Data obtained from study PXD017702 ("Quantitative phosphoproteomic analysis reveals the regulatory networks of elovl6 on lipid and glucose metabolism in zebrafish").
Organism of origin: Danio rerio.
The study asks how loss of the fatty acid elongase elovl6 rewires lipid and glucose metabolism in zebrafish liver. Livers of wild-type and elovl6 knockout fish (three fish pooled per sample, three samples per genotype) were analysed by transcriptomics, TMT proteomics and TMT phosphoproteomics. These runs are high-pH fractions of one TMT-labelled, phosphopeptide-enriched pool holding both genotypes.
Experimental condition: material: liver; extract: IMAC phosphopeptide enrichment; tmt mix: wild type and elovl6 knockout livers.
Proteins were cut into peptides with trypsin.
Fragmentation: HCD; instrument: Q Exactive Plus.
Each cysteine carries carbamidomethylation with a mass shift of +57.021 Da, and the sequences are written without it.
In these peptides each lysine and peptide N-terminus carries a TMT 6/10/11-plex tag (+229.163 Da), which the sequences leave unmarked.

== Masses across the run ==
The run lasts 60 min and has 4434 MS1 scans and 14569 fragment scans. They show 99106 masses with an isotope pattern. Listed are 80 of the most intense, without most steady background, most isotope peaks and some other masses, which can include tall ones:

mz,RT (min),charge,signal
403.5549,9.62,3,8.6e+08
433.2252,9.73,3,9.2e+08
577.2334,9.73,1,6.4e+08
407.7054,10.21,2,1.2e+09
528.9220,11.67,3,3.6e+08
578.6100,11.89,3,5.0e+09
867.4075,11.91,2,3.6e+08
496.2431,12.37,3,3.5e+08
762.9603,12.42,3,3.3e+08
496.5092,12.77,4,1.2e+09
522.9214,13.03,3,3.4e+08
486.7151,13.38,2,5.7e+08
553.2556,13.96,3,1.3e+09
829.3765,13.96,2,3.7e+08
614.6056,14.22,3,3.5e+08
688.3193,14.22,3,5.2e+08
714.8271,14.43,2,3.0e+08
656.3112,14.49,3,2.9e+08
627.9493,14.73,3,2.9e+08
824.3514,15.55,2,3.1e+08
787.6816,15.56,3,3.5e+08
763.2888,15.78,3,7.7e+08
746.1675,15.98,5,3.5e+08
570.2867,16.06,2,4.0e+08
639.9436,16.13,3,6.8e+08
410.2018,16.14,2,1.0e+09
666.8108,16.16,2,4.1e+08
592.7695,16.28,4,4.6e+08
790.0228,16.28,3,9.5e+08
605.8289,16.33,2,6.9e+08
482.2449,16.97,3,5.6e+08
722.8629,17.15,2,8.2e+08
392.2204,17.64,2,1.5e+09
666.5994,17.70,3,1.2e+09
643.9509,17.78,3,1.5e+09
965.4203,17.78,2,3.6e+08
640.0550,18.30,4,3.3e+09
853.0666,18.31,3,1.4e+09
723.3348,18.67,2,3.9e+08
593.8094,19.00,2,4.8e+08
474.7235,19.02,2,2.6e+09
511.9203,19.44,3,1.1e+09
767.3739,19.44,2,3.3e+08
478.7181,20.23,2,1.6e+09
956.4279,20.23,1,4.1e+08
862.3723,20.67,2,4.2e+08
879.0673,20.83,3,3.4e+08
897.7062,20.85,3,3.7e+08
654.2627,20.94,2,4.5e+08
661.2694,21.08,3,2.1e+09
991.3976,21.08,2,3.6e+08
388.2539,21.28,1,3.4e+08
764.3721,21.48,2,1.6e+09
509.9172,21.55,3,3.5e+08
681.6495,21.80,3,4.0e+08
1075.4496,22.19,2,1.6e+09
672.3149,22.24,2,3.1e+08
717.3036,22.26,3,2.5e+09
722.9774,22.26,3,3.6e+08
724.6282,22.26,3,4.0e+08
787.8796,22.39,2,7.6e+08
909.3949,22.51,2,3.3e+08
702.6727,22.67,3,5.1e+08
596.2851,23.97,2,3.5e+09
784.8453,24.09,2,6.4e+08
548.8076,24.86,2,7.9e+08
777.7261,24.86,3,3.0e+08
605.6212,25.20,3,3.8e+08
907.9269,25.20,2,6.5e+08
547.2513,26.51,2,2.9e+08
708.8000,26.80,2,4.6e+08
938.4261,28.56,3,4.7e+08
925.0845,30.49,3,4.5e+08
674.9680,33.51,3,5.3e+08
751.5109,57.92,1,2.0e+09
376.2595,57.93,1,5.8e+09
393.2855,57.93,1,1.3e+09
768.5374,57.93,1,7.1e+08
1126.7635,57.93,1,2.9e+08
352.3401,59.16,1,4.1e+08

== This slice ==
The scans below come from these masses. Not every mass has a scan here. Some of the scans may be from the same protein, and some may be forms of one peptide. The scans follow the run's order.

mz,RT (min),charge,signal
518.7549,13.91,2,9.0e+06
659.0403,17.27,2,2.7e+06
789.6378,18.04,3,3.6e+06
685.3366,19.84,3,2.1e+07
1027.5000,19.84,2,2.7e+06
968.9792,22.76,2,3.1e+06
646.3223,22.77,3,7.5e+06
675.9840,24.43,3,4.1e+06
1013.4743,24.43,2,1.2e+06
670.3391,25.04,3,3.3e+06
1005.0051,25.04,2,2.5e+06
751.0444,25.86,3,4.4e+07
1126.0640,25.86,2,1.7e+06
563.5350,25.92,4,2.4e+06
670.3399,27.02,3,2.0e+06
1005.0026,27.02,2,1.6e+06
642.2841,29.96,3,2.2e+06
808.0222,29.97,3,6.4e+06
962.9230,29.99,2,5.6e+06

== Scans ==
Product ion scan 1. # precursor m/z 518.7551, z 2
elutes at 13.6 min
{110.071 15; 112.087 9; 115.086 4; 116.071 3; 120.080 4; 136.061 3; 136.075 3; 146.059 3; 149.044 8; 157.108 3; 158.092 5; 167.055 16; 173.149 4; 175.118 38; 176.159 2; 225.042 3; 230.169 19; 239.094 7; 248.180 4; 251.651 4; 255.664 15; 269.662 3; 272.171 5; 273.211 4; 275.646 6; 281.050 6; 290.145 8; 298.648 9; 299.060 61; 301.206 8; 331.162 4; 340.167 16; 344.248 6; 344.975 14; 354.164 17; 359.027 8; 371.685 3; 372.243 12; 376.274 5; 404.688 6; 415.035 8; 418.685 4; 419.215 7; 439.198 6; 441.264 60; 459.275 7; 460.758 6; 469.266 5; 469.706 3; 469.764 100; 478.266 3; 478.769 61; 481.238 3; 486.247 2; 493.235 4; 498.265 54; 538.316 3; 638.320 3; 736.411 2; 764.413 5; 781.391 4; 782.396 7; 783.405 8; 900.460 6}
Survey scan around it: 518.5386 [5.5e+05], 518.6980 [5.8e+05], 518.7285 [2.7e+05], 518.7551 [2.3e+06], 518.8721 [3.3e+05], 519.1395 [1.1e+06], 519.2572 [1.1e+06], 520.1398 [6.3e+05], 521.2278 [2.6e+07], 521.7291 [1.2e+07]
Peak assignments:
| m/z | ion |
|---|---|
| 175.118 | y1 |
| 498.265 | y4 |
| 301.206 | b1 |
| 372.243 | b2 |
| 157.108 | y1-H2O |
| 158.092 | y1-NH3 |
| 481.238 | y4-NH3 |
| 638.320 | y6-H3PO4 |
| 441.264 | b3-H3PO4 |
| 538.316 | b4-H3PO4 |
| 764.413 | b6-H3PO4 |
| 273.211 | a1 |
| 344.248 | a2 |
| 469.764 | p-H3PO4^2+ |
| 112.087 | immonium R-NH3 |
| 230.169 | tag ion |
Candidate sequences:
1. AAS[Phospho]PPER | almost certain
From: Arginine and glutamate-rich protein 1-B (arglu1b, Q7ZVW9)

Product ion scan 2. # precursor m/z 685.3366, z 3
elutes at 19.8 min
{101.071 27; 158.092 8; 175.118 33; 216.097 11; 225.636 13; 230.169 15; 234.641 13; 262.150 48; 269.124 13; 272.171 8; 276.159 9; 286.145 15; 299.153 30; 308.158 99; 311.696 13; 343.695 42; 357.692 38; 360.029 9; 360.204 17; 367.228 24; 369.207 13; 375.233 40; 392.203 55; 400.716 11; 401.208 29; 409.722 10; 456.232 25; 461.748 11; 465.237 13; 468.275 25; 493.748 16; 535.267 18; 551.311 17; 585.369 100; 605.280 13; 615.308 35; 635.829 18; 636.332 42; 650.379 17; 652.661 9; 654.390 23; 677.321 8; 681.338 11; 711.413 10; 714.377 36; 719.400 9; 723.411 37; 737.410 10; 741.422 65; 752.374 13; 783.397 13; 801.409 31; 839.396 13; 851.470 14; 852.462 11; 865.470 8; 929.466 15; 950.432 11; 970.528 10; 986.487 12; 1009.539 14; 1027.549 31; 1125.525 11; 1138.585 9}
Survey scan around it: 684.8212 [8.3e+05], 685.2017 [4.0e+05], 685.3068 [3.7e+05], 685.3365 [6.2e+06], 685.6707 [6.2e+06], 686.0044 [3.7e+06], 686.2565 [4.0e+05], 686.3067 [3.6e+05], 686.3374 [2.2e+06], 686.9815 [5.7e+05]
Peak assignments:
| m/z | ion |
|---|---|
| 175.118 | y1 |
| 262.150 | y2 |
| 375.233 | y3 |
| 585.369 | y5 |
| 752.374 | y6 |
| 839.396 | y7 |
| 1125.525 | y10 |
| 367.228 | b1 |
| 468.275 | b2 |
| 234.641 | b2^2+ |
| 615.308 | b3 |
| 308.158 | b3^2+ |
| 714.377 | b4 |
| 357.692 | b4^2+ |
| 801.409 | b5 |
| 401.208 | b5^2+ |
| 929.466 | b6 |
| 465.237 | b6^2+ |
| 986.487 | b7 |
| 493.748 | b7^2+ |
| 158.092 | y1-NH3 |
| 654.390 | y6-H3PO4 |
| 741.422 | y7-H3PO4 |
| 950.432 | y8-NH3 |
| 970.528 | y9-H3PO4 |
| 1027.549 | y10-H3PO4 |
| 225.636 | b2-H2O^2+ |
| 551.311 | b3-CH4SO |
| 299.153 | b3-H2O^2+ |
| 650.379 | b4-CH4SO |
| 737.410 | b5-CH4SO |
| 783.397 | b5-H2O |
| 392.203 | b5-H2O^2+ |
| 865.470 | b6-CH4SO |
| 456.232 | b6-H2O^2+ |
| 535.267 | b8-H2O^2+ |
| 216.097 | int SQ |
| 101.071 | immonium Q |
| 230.169 | tag ion |
Candidate sequences:
1. HTM[Oxidation]VSQGTQSS[Phospho]PILSR | almost certain
From: Tensin-1 isoform X1 (tns1b, A0A8M9PT37)

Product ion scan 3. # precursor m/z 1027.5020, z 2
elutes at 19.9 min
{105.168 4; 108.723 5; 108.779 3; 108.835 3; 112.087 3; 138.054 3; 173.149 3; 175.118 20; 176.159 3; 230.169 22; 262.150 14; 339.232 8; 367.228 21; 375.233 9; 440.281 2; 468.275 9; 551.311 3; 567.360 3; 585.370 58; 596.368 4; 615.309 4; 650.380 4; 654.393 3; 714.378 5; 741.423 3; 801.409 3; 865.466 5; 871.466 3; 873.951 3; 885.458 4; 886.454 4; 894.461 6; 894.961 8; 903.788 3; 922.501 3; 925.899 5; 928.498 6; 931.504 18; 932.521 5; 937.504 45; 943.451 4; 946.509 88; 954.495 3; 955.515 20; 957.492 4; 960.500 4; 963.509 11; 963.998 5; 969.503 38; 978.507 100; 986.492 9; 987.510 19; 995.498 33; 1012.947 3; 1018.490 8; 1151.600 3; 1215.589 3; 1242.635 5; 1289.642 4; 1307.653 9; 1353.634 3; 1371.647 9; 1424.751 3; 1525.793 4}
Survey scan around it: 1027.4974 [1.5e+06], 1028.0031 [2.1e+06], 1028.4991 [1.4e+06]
Same neutral mass as scan 2, at another charge and at about the same time. Recurring here: that scan's b3, b4, b5, b7, y1, y2, y3 and y5.
Peak assignments:
| m/z | ion |
|---|---|
| 175.118 | y1 |
| 262.150 | y2 |
| 375.233 | y3 |
| 585.370 | y5 |
| 367.228 | b1 |
| 468.275 | b2 |
| 615.309 | b3 |
| 714.378 | b4 |
| 801.409 | b5 |
| 986.492 | b7 |
| 1215.589 | b9 |
| 567.360 | y5-H2O |
| 654.393 | y6-H3PO4 |
| 741.423 | y7-H3PO4 |
| 1242.635 | y12-H3PO4 |
| 551.311 | b3-CH4SO |
| 650.380 | b4-CH4SO |
| 865.466 | b6-CH4SO |
| 1151.600 | b9-CH4SO |
| 1371.647 | b11-H3PO4 |
| 339.232 | a1 |
| 440.281 | a2 |
| 978.507 | p-H3PO4^2+ |
| 995.498 | p-CH4SO^2+ |
| 1018.490 | p-H2O^2+ |
| 112.087 | immonium R-NH3 |
| 230.169 | tag ion |
Candidate sequences:
1. HTM[Oxidation]VSQGTQSS[Phospho]PILSR | almost certain
From: Tensin-1 isoform X1 (tns1b, A0A8M9PT37)

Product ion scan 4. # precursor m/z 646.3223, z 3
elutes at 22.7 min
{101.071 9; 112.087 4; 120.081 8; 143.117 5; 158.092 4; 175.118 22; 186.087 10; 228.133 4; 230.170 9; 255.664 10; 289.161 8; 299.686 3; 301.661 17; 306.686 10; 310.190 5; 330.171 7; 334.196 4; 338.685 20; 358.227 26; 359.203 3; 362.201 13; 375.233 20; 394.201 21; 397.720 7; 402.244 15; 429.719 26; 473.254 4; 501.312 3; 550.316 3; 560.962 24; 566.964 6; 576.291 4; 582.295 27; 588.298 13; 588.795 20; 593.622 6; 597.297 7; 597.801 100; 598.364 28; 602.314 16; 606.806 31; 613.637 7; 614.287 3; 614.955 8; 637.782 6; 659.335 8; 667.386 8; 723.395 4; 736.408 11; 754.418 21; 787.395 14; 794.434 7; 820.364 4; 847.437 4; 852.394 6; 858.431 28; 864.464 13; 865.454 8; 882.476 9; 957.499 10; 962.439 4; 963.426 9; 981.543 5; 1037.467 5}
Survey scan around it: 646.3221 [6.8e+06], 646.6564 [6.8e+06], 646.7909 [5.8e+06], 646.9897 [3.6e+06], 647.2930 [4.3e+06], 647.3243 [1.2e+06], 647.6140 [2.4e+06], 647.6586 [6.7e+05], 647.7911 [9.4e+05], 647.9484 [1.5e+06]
Peak assignments:
| m/z | ion |
|---|---|
| 175.118 | y1 |
| 289.161 | y2 |
| 402.244 | y3 |
| 501.312 | y4 |
| 598.364 | y5 |
| 299.686 | y5^2+ |
| 852.394 | y7 |
| 358.227 | b1 |
| 602.314 | b3 |
| 659.335 | b4 |
| 787.395 | b5 |
| 858.431 | b6 |
| 957.499 | b7 |
| 158.092 | y1-NH3 |
| 667.386 | y6-H3PO4 |
| 334.196 | y6-H3PO4^2+ |
| 754.418 | y7-H3PO4 |
| 882.476 | y8-H3PO4 |
| 962.439 | y8-H2O |
| 963.426 | y8-NH3 |
| 981.543 | y9-H3PO4 |
| 723.395 | b5-CH4SO |
| 794.434 | b6-CH4SO |
| 101.071 | immonium Q |
| 112.087 | immonium R-NH3 |
| 230.170 | tag ion |
Candidate sequences:
1. QPM[Oxidation]GQAVQSS[Phospho]PVLNR | almost certain
From: Tensin-1 isoform X1 (tns1b, A0A8M9PT37)

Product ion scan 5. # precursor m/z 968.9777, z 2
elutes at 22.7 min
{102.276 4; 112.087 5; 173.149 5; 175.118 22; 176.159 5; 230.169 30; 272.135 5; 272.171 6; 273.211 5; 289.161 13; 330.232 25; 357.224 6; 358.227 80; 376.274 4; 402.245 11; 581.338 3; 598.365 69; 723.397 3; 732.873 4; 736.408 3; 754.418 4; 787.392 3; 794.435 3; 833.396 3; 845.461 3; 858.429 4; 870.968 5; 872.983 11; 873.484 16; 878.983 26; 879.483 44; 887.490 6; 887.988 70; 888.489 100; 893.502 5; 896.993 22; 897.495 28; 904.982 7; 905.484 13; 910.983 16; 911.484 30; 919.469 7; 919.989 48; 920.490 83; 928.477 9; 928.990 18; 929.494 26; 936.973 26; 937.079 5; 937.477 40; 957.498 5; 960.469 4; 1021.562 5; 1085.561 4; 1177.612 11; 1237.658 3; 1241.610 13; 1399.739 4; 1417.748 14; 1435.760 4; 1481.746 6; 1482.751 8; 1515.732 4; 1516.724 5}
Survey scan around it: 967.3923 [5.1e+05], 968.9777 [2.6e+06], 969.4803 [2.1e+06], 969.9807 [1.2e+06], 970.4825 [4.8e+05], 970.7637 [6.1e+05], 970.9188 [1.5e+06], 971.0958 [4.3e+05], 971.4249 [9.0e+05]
The same neutral mass as scan 4, in a different charge state and at about the same time. The peaks in common include that scan's b1, b5, b6, b7, y1, y2, y3 and y5.
Peak assignments:
| m/z | ion |
|---|---|
| 175.118 | y1 |
| 289.161 | y2 |
| 402.245 | y3 |
| 598.365 | y5 |
| 358.227 | b1 |
| 787.392 | b5 |
| 858.429 | b6 |
| 957.498 | b7 |
| 1085.561 | b8 |
| 272.135 | y2-NH3 |
| 581.338 | y5-NH3 |
| 754.418 | y7-H3PO4 |
| 1237.658 | y12-H3PO4 |
| 1481.746 | y14-H3PO4 |
| 1515.732 | y14-CH4SO |
| 723.397 | b5-CH4SO |
| 794.435 | b6-CH4SO |
| 893.502 | b7-CH4SO |
| 1021.562 | b8-CH4SO |
| 1241.610 | b10-H3PO4 |
| 330.232 | a1 |
| 919.989 | p-H3PO4^2+ |
| 936.973 | p-CH4SO^2+ |
| 960.469 | p-NH3^2+ |
| 112.087 | immonium R-NH3 |
| 230.169 | tag ion |
| 920.490 | p-H3PO4^2+ isotope |
| 937.477 | p-CH4SO^2+ isotope |
| 1482.751 | y14-H3PO4 isotope |
| 1516.724 | y14-CH4SO isotope |
Candidate sequences:
1. QPM[Oxidation]GQAVQSS[Phospho]PVLNR | highly likely
2. QPM[Oxidation]GQAVQS[Phospho]SPVLNR | less likely
Localization is not certain.
From: Tensin-1 isoform X1 (tns1b, A0A8M9PT37)

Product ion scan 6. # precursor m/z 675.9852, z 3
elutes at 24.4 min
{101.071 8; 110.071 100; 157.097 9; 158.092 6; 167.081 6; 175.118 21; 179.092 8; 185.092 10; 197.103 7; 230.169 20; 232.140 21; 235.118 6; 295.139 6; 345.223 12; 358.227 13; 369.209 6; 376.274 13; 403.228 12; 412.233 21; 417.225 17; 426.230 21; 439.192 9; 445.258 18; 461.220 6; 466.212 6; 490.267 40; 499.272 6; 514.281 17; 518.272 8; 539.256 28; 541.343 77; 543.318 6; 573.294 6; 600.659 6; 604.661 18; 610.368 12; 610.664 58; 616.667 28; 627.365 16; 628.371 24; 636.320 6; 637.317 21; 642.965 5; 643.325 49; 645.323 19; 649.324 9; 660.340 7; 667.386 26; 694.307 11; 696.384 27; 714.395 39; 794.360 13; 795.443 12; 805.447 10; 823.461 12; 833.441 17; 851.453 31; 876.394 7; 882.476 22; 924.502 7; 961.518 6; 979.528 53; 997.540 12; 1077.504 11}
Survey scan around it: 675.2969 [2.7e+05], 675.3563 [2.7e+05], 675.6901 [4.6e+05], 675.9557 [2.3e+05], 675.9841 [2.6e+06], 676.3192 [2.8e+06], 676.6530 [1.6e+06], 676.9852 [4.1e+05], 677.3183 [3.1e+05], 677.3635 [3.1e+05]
Peak assignments:
| m/z | ion |
|---|---|
| 175.118 | y1 |
| 232.140 | y2 |
| 345.223 | y3 |
| 541.343 | y5 |
| 1077.504 | y10 |
| 539.256 | y10^2+ |
| 358.227 | b1 |
| 445.258 | b2 |
| 158.092 | y1-NH3 |
| 610.368 | y6-H3PO4 |
| 667.386 | y7-H3PO4 |
| 795.443 | y8-H3PO4 |
| 876.394 | y8-NH3 |
| 882.476 | y9-H3PO4 |
| 979.528 | y10-H3PO4 |
| 490.267 | y10-H3PO4^2+ |
| 514.281 | b3-H3PO4 |
| 627.365 | b4-H3PO4 |
| 714.395 | b5-H3PO4 |
| 794.360 | b5-H2O |
| 851.453 | b6-H3PO4 |
| 426.230 | b6-H3PO4^2+ |
| 466.212 | b6-H2O^2+ |
| 518.272 | b8-H3PO4^2+ |
| 694.307 | b11-H3PO4^2+ |
| 643.325 | p-H3PO4^3+ |
| 157.097 | int PS-CO |
| 167.081 | int PS-H2O |
| 185.092 | int PS |
| 235.118 | int HP |
| 101.071 | immonium Q |
| 110.071 | immonium H |
| 230.169 | tag ion |
Candidate sequences:
1. QSS[Phospho]LSHPSQGS[Phospho]PVLGR | highly likely
2. QSSLS[Phospho]HPSQGS[Phospho]PVLGR | less likely
Localization is not certain.
From: Tensin-1 isoform X1 (tns1b, A0A8M9PT37)

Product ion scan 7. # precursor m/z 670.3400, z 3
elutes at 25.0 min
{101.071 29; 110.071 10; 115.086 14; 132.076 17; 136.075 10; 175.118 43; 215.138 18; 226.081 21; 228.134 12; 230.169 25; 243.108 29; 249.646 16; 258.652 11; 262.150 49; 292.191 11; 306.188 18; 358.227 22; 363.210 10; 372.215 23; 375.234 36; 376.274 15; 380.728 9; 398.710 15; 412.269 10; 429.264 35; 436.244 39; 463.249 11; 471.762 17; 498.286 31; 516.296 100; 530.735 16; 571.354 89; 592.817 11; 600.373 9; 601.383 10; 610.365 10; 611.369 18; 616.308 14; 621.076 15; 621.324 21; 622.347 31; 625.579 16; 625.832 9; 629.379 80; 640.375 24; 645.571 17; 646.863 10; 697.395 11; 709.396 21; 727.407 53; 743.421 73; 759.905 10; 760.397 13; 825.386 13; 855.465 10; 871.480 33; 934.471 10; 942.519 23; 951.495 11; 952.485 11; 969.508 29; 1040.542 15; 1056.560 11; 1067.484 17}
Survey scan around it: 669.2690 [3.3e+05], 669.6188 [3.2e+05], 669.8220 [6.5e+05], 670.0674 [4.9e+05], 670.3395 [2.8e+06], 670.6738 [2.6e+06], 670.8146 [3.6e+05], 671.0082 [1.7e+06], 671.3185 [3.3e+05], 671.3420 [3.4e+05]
Peak assignments:
| m/z | ion |
|---|---|
| 175.118 | y1 |
| 262.150 | y2 |
| 375.234 | y3 |
| 571.354 | y5 |
| 825.386 | y7 |
| 1067.484 | y9 |
| 358.227 | b1 |
| 429.264 | b2 |
| 516.296 | b3 |
| 629.379 | b4 |
| 743.421 | b5 |
| 871.480 | b6 |
| 942.519 | b7 |
| 1056.560 | b8 |
| 640.375 | y6-H3PO4 |
| 727.407 | y7-H3PO4 |
| 855.465 | y8-H3PO4 |
| 969.508 | y9-H3PO4 |
| 1040.542 | y10-H3PO4 |
| 498.286 | b3-H2O |
| 611.369 | b4-H2O |
| 601.383 | a4 |
| 228.134 | int LN |
| 243.108 | int NQ |
| 101.071 | immonium Q |
| 230.169 | tag ion |
Candidate sequences:
1. QASLNQANQSS[Phospho]PVLSR | almost certain
From: Tensin-1 isoform X1 (tns1b, A0A8M9PT37)

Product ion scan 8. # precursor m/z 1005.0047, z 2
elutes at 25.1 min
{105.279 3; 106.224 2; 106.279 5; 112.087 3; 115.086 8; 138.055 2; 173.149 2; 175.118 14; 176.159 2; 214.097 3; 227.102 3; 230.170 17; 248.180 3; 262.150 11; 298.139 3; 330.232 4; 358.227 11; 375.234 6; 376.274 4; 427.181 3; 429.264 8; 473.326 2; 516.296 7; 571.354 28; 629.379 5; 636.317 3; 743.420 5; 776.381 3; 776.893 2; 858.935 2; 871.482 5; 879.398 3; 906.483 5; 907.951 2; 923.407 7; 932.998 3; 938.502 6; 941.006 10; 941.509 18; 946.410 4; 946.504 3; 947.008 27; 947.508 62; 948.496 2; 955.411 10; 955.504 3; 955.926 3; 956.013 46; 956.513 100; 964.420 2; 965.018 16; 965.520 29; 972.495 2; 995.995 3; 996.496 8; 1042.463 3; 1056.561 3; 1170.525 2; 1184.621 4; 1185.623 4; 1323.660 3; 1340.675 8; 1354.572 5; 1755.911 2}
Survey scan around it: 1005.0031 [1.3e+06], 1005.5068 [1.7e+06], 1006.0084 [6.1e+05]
Same neutral mass as scan 7, in a different charge state and at about the same time. Recurring here: that scan's b4, b5, b6, b8, y1, y2, y3 and y5.
Peak assignments:
| m/z | ion |
|---|---|
| 175.118 | y1 |
| 262.150 | y2 |
| 375.234 | y3 |
| 571.354 | y5 |
| 358.227 | b1 |
| 429.264 | b2 |
| 516.296 | b3 |
| 629.379 | b4 |
| 743.420 | b5 |
| 871.482 | b6 |
| 1056.561 | b8 |
| 1184.621 | b9 |
| 1340.675 | b11-H3PO4 |
| 330.232 | a1 |
| 956.013 | p-H3PO4^2+ |
| 995.995 | p-H2O^2+ |
| 996.496 | p-NH3^2+ |
| 112.087 | immonium R-NH3 |
| 230.170 | tag ion |
| 956.513 | p-H3PO4^2+ isotope |
| 1185.623 | b9 isotope |
Candidate sequences:
1. QASLNQANQSS[Phospho]PVLSR | highly likely
2. QASLNQANQS[Phospho]SPVLSR | less likely
Localization is not certain.
From: Tensin-1 isoform X1 (tns1b, A0A8M9PT37)

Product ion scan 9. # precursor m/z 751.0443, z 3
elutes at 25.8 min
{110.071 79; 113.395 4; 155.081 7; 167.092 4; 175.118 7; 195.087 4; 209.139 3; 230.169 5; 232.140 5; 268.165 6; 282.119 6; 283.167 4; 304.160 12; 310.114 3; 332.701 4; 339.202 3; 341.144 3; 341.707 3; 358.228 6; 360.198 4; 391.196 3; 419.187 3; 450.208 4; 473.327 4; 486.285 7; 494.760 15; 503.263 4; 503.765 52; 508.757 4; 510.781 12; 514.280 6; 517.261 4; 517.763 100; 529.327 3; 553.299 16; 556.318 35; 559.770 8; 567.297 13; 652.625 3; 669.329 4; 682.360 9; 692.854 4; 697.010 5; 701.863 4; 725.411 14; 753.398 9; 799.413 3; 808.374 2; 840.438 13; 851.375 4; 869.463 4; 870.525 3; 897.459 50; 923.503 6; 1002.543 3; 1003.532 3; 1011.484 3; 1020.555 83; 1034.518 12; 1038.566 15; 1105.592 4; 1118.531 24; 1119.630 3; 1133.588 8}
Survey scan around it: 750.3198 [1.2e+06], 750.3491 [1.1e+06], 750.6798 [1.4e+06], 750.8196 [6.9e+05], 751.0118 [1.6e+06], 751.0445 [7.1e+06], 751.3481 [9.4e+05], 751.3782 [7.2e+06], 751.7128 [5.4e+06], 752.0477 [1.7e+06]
Peak assignments:
| m/z | ion |
|---|---|
| 175.118 | y1 |
| 232.140 | y2 |
| 360.198 | y3 |
| 556.318 | y5 |
| 851.375 | y8 |
| 1118.531 | y11 |
| 559.770 | y11^2+ |
| 358.228 | b1 |
| 486.285 | b2 |
| 725.411 | b5 |
| 840.438 | b6 |
| 897.459 | b7 |
| 1034.518 | b8 |
| 517.763 | b8^2+ |
| 1133.588 | b9 |
| 567.297 | b9^2+ |
| 682.360 | y7-H3PO4 |
| 753.398 | y8-H3PO4 |
| 923.503 | y10-H3PO4 |
| 1020.555 | y11-H3PO4 |
| 510.781 | y11-H3PO4^2+ |
| 1119.630 | y12-H3PO4 |
| 508.757 | b8-H2O^2+ |
| 799.413 | b15-H3PO4^2+ |
| 529.327 | a3 |
| 869.463 | a7 |
| 1105.592 | a9 |
| 155.081 | int PG |
| 167.092 | int GH-CO |
| 195.087 | int GH |
| 268.165 | int PGI |
| 310.114 | int N[Deamidated]GH |
| 339.202 | int PGIA |
| 341.144 | int PAN[Deamidated]G |
| 110.071 | immonium H |
| 230.169 | tag ion |
Candidate sequences:
1. QQAPAN[Deamidated]GHVPGIAGS[Phospho]PVQGR | highly likely
From: Tensin-1 isoform X1 (tns1b, A0A8M9PT37)

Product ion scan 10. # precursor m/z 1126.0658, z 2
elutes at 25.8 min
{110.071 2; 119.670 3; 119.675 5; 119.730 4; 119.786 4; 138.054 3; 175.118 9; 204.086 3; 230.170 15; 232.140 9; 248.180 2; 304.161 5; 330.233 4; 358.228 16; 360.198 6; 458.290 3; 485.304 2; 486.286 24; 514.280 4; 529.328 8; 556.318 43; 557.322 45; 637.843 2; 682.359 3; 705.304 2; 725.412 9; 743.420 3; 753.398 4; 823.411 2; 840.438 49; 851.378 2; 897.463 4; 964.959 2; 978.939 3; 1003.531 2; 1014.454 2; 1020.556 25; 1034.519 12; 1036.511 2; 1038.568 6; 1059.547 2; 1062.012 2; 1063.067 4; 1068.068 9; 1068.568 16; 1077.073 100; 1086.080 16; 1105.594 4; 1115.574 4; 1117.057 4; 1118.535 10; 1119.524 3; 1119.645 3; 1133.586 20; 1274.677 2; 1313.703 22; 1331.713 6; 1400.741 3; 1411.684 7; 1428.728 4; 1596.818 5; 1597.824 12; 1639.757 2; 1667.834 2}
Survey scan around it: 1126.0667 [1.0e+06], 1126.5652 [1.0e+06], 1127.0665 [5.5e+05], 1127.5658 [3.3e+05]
Same neutral mass as scan 9, at another charge and at about the same time. The peaks in common include that scan's b8, b9, y1, y2, y3, y5, y8 and y11.
Peak assignments:
| m/z | ion |
|---|---|
| 175.118 | y1 |
| 232.140 | y2 |
| 360.198 | y3 |
| 556.318 | y5 |
| 851.378 | y8 |
| 1118.535 | y11 |
| 1411.684 | y14 |
| 358.228 | b1 |
| 486.286 | b2 |
| 557.322 | b3 |
| 725.412 | b5 |
| 840.438 | b6 |
| 897.463 | b7 |
| 1034.519 | b8 |
| 1133.586 | b9 |
| 1400.741 | b12 |
| 705.304 | y6-H2O |
| 682.359 | y7-H3PO4 |
| 753.398 | y8-H3PO4 |
| 1020.556 | y11-H3PO4 |
| 1313.703 | y14-H3PO4 |
| 1428.728 | y15-H3PO4 |
| 1596.818 | y17-H3PO4 |
| 823.411 | b6-NH3 |
| 1115.574 | b9-H2O |
| 1597.824 | b15-H3PO4 |
| 330.233 | a1 |
| 458.290 | a2 |
| 529.328 | a3 |
| 1105.594 | a9 |
| 1077.073 | p-H3PO4^2+ |
| 1117.057 | p-H2O^2+ |
| 110.071 | immonium H |
| 230.170 | tag ion |
Candidate sequences:
1. QQAPAN[Deamidated]GHVPGIAGS[Phospho]PVQGR | highly likely
From: Tensin-1 isoform X1 (tns1b, A0A8M9PT37)

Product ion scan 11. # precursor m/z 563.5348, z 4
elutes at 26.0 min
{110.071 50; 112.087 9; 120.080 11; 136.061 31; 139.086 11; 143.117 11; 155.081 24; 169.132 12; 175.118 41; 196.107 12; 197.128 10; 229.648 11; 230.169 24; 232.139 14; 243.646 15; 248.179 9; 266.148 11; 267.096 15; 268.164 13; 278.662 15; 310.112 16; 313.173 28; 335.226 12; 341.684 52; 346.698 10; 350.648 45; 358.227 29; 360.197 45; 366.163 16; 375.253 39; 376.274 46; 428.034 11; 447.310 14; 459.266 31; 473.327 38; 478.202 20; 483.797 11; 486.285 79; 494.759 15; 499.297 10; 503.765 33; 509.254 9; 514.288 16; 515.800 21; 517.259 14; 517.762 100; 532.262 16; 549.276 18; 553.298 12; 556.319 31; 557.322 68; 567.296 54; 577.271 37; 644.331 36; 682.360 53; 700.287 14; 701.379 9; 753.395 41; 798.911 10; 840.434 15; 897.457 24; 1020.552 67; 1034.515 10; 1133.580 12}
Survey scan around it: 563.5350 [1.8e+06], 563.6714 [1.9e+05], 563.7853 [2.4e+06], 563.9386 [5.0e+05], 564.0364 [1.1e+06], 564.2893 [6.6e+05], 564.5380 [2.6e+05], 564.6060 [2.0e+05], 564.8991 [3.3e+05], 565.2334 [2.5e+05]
Same neutral mass as scan 9, in a different charge state and at about the same time. Recurring here: that scan's b8, b8^2+, b9, b9^2+, y1, y2, y3 and y5.
Peak assignments:
| m/z | ion |
|---|---|
| 175.118 | y1 |
| 232.139 | y2 |
| 360.197 | y3 |
| 459.266 | y4 |
| 556.319 | y5 |
| 278.662 | y5^2+ |
| 358.227 | b1 |
| 486.285 | b2 |
| 557.322 | b3 |
| 840.434 | b6 |
| 897.457 | b7 |
| 1034.515 | b8 |
| 517.762 | b8^2+ |
| 1133.580 | b9 |
| 567.296 | b9^2+ |
| 644.331 | b11^2+ |
| 313.173 | y6-H3PO4^2+ |
| 682.360 | y7-H3PO4 |
| 341.684 | y7-H3PO4^2+ |
| 753.395 | y8-H3PO4 |
| 1020.552 | y11-H3PO4 |
| 798.911 | y17-H3PO4^2+ |
| 509.254 | b8-NH3^2+ |
| 155.081 | int PG |
| 169.132 | int VP-CO |
| 197.128 | int VP |
| 268.164 | int PGI |
| 310.112 | int N[Deamidated]GH |
| 478.202 | int PAN[Deamidated]GH |
| 577.271 | int PAN[Deamidated]GHV |
| 110.071 | immonium H |
| 112.087 | immonium R-NH3 |
| 230.169 | tag ion |
Candidate sequences:
1. QQAPAN[Deamidated]GHVPGIAGS[Phospho]PVQGR | highly likely
From: Tensin-1 isoform X1 (tns1b, A0A8M9PT37)

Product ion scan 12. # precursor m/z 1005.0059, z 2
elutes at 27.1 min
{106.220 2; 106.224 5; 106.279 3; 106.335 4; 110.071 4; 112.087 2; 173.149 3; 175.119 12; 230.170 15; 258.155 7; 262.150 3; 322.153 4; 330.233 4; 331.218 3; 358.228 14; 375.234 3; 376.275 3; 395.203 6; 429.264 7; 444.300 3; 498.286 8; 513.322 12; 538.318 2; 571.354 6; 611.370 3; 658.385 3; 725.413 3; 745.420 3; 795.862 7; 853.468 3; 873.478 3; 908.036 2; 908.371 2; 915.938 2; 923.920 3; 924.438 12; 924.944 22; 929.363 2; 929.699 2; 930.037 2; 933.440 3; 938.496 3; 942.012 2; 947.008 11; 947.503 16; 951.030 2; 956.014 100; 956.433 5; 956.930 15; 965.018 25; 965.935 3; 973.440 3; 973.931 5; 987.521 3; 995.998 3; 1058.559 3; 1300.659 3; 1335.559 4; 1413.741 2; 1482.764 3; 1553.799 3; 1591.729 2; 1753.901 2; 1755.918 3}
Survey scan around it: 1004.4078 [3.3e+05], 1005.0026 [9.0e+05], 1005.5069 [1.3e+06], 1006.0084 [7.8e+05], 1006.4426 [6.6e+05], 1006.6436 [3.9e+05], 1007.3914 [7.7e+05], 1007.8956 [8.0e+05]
Same neutral mass as scan 7, in a different charge state, but 2 min later. A modification may sit on another residue here, which would move the fragments between the two sites. Shared peaks include that scan's b1, b2, y1, y2, y3 and y5.
Peak assignments:
| m/z | ion |
|---|---|
| 175.119 | y1 |
| 262.150 | y2 |
| 375.234 | y3 |
| 571.354 | y5 |
| 658.385 | y6 |
| 745.420 | y7 |
| 873.478 | y8 |
| 987.521 | y9 |
| 1058.559 | y10 |
| 1300.659 | y12 |
| 1413.741 | y13 |
| 358.228 | b1 |
| 429.264 | b2 |
| 1482.764 | y14-H3PO4 |
| 1553.799 | y15-H3PO4 |
| 498.286 | b3-H3PO4 |
| 611.370 | b4-H3PO4 |
| 725.413 | b5-H3PO4 |
| 853.468 | b6-H3PO4 |
| 933.440 | b6-H2O |
| 330.233 | a1 |
| 956.014 | p-H3PO4^2+ |
| 995.998 | p-H2O^2+ |
| 112.087 | immonium R-NH3 |
| 230.170 | tag ion |
Candidate sequences:
1. QAS[Phospho]LNQANQSSPVLSR | almost certain
From: Tensin-1 isoform X1 (tns1b, A0A8M9PT37)

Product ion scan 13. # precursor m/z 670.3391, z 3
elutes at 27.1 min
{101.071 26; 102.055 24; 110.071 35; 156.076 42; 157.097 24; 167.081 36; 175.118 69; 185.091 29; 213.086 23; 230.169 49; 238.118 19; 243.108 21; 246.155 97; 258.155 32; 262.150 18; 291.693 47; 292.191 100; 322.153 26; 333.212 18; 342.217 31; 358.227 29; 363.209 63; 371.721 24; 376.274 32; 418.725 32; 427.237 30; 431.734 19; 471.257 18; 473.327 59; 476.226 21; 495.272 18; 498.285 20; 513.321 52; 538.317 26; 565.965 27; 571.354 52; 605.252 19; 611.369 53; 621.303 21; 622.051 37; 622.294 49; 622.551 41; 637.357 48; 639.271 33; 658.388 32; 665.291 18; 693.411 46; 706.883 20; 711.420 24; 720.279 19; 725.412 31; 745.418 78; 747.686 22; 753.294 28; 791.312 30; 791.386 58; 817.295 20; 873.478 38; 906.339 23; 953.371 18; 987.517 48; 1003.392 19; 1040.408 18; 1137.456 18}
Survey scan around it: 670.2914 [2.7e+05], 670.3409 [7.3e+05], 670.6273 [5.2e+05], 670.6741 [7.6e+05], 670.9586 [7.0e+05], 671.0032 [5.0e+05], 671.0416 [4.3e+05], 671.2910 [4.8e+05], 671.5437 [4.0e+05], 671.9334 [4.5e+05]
Same neutral mass as scan 8, in a different charge state, but 2 min later. A modification may sit on another residue here, which would move the fragments between the two sites. Shared peaks include that scan's b1, y1, y2 and y5.
Peak assignments:
| m/z | ion |
|---|---|
| 175.118 | y1 |
| 262.150 | y2 |
| 571.354 | y5 |
| 658.388 | y6 |
| 745.418 | y7 |
| 873.478 | y8 |
| 987.517 | y9 |
| 358.227 | b1 |
| 498.285 | b3-H3PO4 |
| 611.369 | b4-H3PO4 |
| 725.412 | b5-H3PO4 |
| 101.071 | immonium Q |
| 230.169 | tag ion |
Candidate sequences:
1. QAS[Phospho]LNQANQSSPVLSR | almost certain
From: Tensin-1 isoform X1 (tns1b, A0A8M9PT37)

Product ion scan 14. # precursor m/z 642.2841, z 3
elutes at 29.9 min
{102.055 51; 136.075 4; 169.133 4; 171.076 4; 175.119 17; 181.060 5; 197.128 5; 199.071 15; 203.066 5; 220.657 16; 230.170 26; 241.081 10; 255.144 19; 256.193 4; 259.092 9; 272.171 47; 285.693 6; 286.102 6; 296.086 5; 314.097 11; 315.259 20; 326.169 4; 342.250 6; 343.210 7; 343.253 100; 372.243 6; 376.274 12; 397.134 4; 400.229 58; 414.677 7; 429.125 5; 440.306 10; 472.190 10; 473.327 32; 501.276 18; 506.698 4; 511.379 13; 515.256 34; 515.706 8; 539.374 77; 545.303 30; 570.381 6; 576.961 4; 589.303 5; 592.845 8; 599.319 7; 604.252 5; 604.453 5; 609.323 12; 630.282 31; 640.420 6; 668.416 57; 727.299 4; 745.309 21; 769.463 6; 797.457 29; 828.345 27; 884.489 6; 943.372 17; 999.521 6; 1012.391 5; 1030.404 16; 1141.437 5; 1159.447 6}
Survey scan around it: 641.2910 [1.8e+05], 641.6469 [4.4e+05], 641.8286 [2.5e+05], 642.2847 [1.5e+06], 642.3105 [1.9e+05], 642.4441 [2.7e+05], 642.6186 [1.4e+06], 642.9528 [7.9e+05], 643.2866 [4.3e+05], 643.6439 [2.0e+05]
Peak assignments:
| m/z | ion |
|---|---|
| 175.119 | y1 |
| 272.171 | y2 |
| 343.210 | y3 |
| 400.229 | y4 |
| 515.256 | y5 |
| 630.282 | y6 |
| 745.309 | y7 |
| 343.253 | b1 |
| 440.306 | b2 |
| 539.374 | b3 |
| 668.416 | b4 |
| 797.457 | b5 |
| 884.489 | b6 |
| 999.521 | b7 |
| 255.144 | y2-NH3 |
| 727.299 | y7-H2O |
| 828.345 | y8-H3PO4 |
| 414.677 | y8-H3PO4^2+ |
| 943.372 | y9-H3PO4 |
| 472.190 | y9-H3PO4^2+ |
| 1030.404 | y10-H3PO4 |
| 515.706 | y10-H3PO4^2+ |
| 1159.447 | y11-H3PO4 |
| 315.259 | a1 |
| 511.379 | a3 |
| 640.420 | a4 |
| 769.463 | a5 |
| 169.133 | int PV-CO |
| 197.128 | int PV |
| 203.066 | int SD |
| 241.081 | int EE-H2O |
| 259.092 | int EE |
| 326.169 | int PVE |
| 102.055 | immonium E |
| 230.170 | tag ion |
Candidate sequences:
1. IPVEESDT[Phospho]DDDGAPR | almost certain
From: 60S ribosomal export protein NMD3 (nmd3, Q5BLF0)

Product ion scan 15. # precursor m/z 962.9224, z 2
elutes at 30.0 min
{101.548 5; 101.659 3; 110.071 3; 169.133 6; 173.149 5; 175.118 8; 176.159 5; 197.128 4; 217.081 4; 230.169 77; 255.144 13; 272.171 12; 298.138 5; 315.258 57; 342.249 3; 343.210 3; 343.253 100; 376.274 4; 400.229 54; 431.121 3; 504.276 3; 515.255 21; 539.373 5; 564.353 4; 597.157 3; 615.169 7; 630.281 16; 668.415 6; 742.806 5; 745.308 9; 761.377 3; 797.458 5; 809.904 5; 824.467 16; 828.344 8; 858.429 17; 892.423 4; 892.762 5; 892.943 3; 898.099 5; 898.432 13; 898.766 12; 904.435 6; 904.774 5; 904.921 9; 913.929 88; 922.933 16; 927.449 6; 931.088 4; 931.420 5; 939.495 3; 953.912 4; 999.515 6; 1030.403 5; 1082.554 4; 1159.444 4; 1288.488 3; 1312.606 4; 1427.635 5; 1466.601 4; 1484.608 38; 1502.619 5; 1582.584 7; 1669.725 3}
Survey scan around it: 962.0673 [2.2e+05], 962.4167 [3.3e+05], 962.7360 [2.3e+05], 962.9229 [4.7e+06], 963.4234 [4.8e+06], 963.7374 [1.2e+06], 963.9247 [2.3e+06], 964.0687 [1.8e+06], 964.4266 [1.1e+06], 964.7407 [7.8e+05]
The same neutral mass as scan 14, in a different charge state and at about the same time. Recurring here: that scan's b7, y1, y2, y3, y4, y5, y6 and y7.
Peak assignments:
| m/z | ion |
|---|---|
| 175.118 | y1 |
| 272.171 | y2 |
| 343.210 | y3 |
| 400.229 | y4 |
| 515.255 | y5 |
| 630.281 | y6 |
| 745.308 | y7 |
| 1582.584 | y14 |
| 343.253 | b1 |
| 539.373 | b3 |
| 668.415 | b4 |
| 797.458 | b5 |
| 999.515 | b7 |
| 255.144 | y2-NH3 |
| 828.344 | y8-H3PO4 |
| 1030.403 | y10-H3PO4 |
| 1159.444 | y11-H3PO4 |
| 1288.488 | y12-H3PO4 |
| 1484.608 | y14-H3PO4 |
| 742.806 | y14-H3PO4^2+ |
| 1082.554 | b8-H3PO4 |
| 1312.606 | b10-H3PO4 |
| 1427.635 | b11-H3PO4 |
| 315.258 | a1 |
| 913.929 | p-H3PO4^2+ |
| 953.912 | p-H2O^2+ |
| 169.133 | int PV-CO |
| 197.128 | int PV |
| 217.081 | int ES |
| 230.169 | tag ion |
Candidate sequences:
1. IPVEESDT[Phospho]DDDGAPR | almost certain
From: 60S ribosomal export protein NMD3 (nmd3, Q5BLF0)

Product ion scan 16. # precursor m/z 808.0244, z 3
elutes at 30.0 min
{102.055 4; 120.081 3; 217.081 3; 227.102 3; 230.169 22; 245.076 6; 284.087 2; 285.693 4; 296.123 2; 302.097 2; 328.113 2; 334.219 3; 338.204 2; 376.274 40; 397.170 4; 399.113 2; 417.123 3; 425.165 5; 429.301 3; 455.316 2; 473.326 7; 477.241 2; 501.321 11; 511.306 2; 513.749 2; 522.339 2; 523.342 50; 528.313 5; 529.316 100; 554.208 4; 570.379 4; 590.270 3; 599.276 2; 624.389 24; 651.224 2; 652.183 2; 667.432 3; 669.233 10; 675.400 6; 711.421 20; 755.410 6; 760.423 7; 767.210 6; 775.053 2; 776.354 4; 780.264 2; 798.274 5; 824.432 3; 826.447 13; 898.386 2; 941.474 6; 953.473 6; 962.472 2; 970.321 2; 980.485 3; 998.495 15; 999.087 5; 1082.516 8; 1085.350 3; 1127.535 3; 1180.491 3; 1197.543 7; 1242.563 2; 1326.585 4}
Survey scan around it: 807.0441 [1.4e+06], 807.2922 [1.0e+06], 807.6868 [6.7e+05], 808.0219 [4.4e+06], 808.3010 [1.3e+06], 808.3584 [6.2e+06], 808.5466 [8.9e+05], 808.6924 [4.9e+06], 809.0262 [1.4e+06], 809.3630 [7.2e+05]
Peak assignments: none made
Candidate sequences: no reliable match

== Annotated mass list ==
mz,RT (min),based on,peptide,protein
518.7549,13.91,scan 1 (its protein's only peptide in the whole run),AAS[Phospho]PPER,arglu1b (rests on one peptide)
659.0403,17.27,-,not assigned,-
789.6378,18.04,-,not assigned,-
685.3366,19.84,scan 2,HTM[Oxidation]VSQGTQSS[Phospho]PILSR,tns1b
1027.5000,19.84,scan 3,HTM[Oxidation]VSQGTQSS[Phospho]PILSR,tns1b
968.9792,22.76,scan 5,QPM[Oxidation]GQAVQSS[Phospho]PVLNR (site uncertain),tns1b
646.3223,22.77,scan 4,QPM[Oxidation]GQAVQSS[Phospho]PVLNR,tns1b
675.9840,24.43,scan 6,QSS[Phospho]LSHPSQGS[Phospho]PVLGR (site uncertain),tns1b
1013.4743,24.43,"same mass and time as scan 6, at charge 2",QSS[Phospho]LSHPSQGS[Phospho]PVLGR (site uncertain),tns1b
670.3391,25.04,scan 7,QASLNQANQSS[Phospho]PVLSR,tns1b
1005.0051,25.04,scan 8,QASLNQANQSS[Phospho]PVLSR (site uncertain),tns1b
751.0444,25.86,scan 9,QQAPAN[Deamidated]GHVPGIAGS[Phospho]PVQGR,tns1b
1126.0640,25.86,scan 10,QQAPAN[Deamidated]GHVPGIAGS[Phospho]PVQGR,tns1b
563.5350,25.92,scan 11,QQAPAN[Deamidated]GHVPGIAGS[Phospho]PVQGR,tns1b
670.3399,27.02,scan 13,QAS[Phospho]LNQANQSSPVLSR,tns1b
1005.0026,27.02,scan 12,QAS[Phospho]LNQANQSSPVLSR,tns1b
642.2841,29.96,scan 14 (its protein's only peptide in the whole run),IPVEESDT[Phospho]DDDGAPR,nmd3 (rests on one peptide)
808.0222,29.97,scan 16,not assigned,-
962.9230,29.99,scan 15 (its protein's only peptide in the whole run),IPVEESDT[Phospho]DDDGAPR,nmd3 (rests on one peptide)

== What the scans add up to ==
- Scans 2, 3, 4, 5, 6, 7, 8, 9, 10, 11, 12 and 13: 5 peptides of Tensin-1 isoform X1 (tns1b, A0A8M9PT37). These scans cover residues 1293-1328, 1345-1375 and 1392-1407 of its 1830 residues.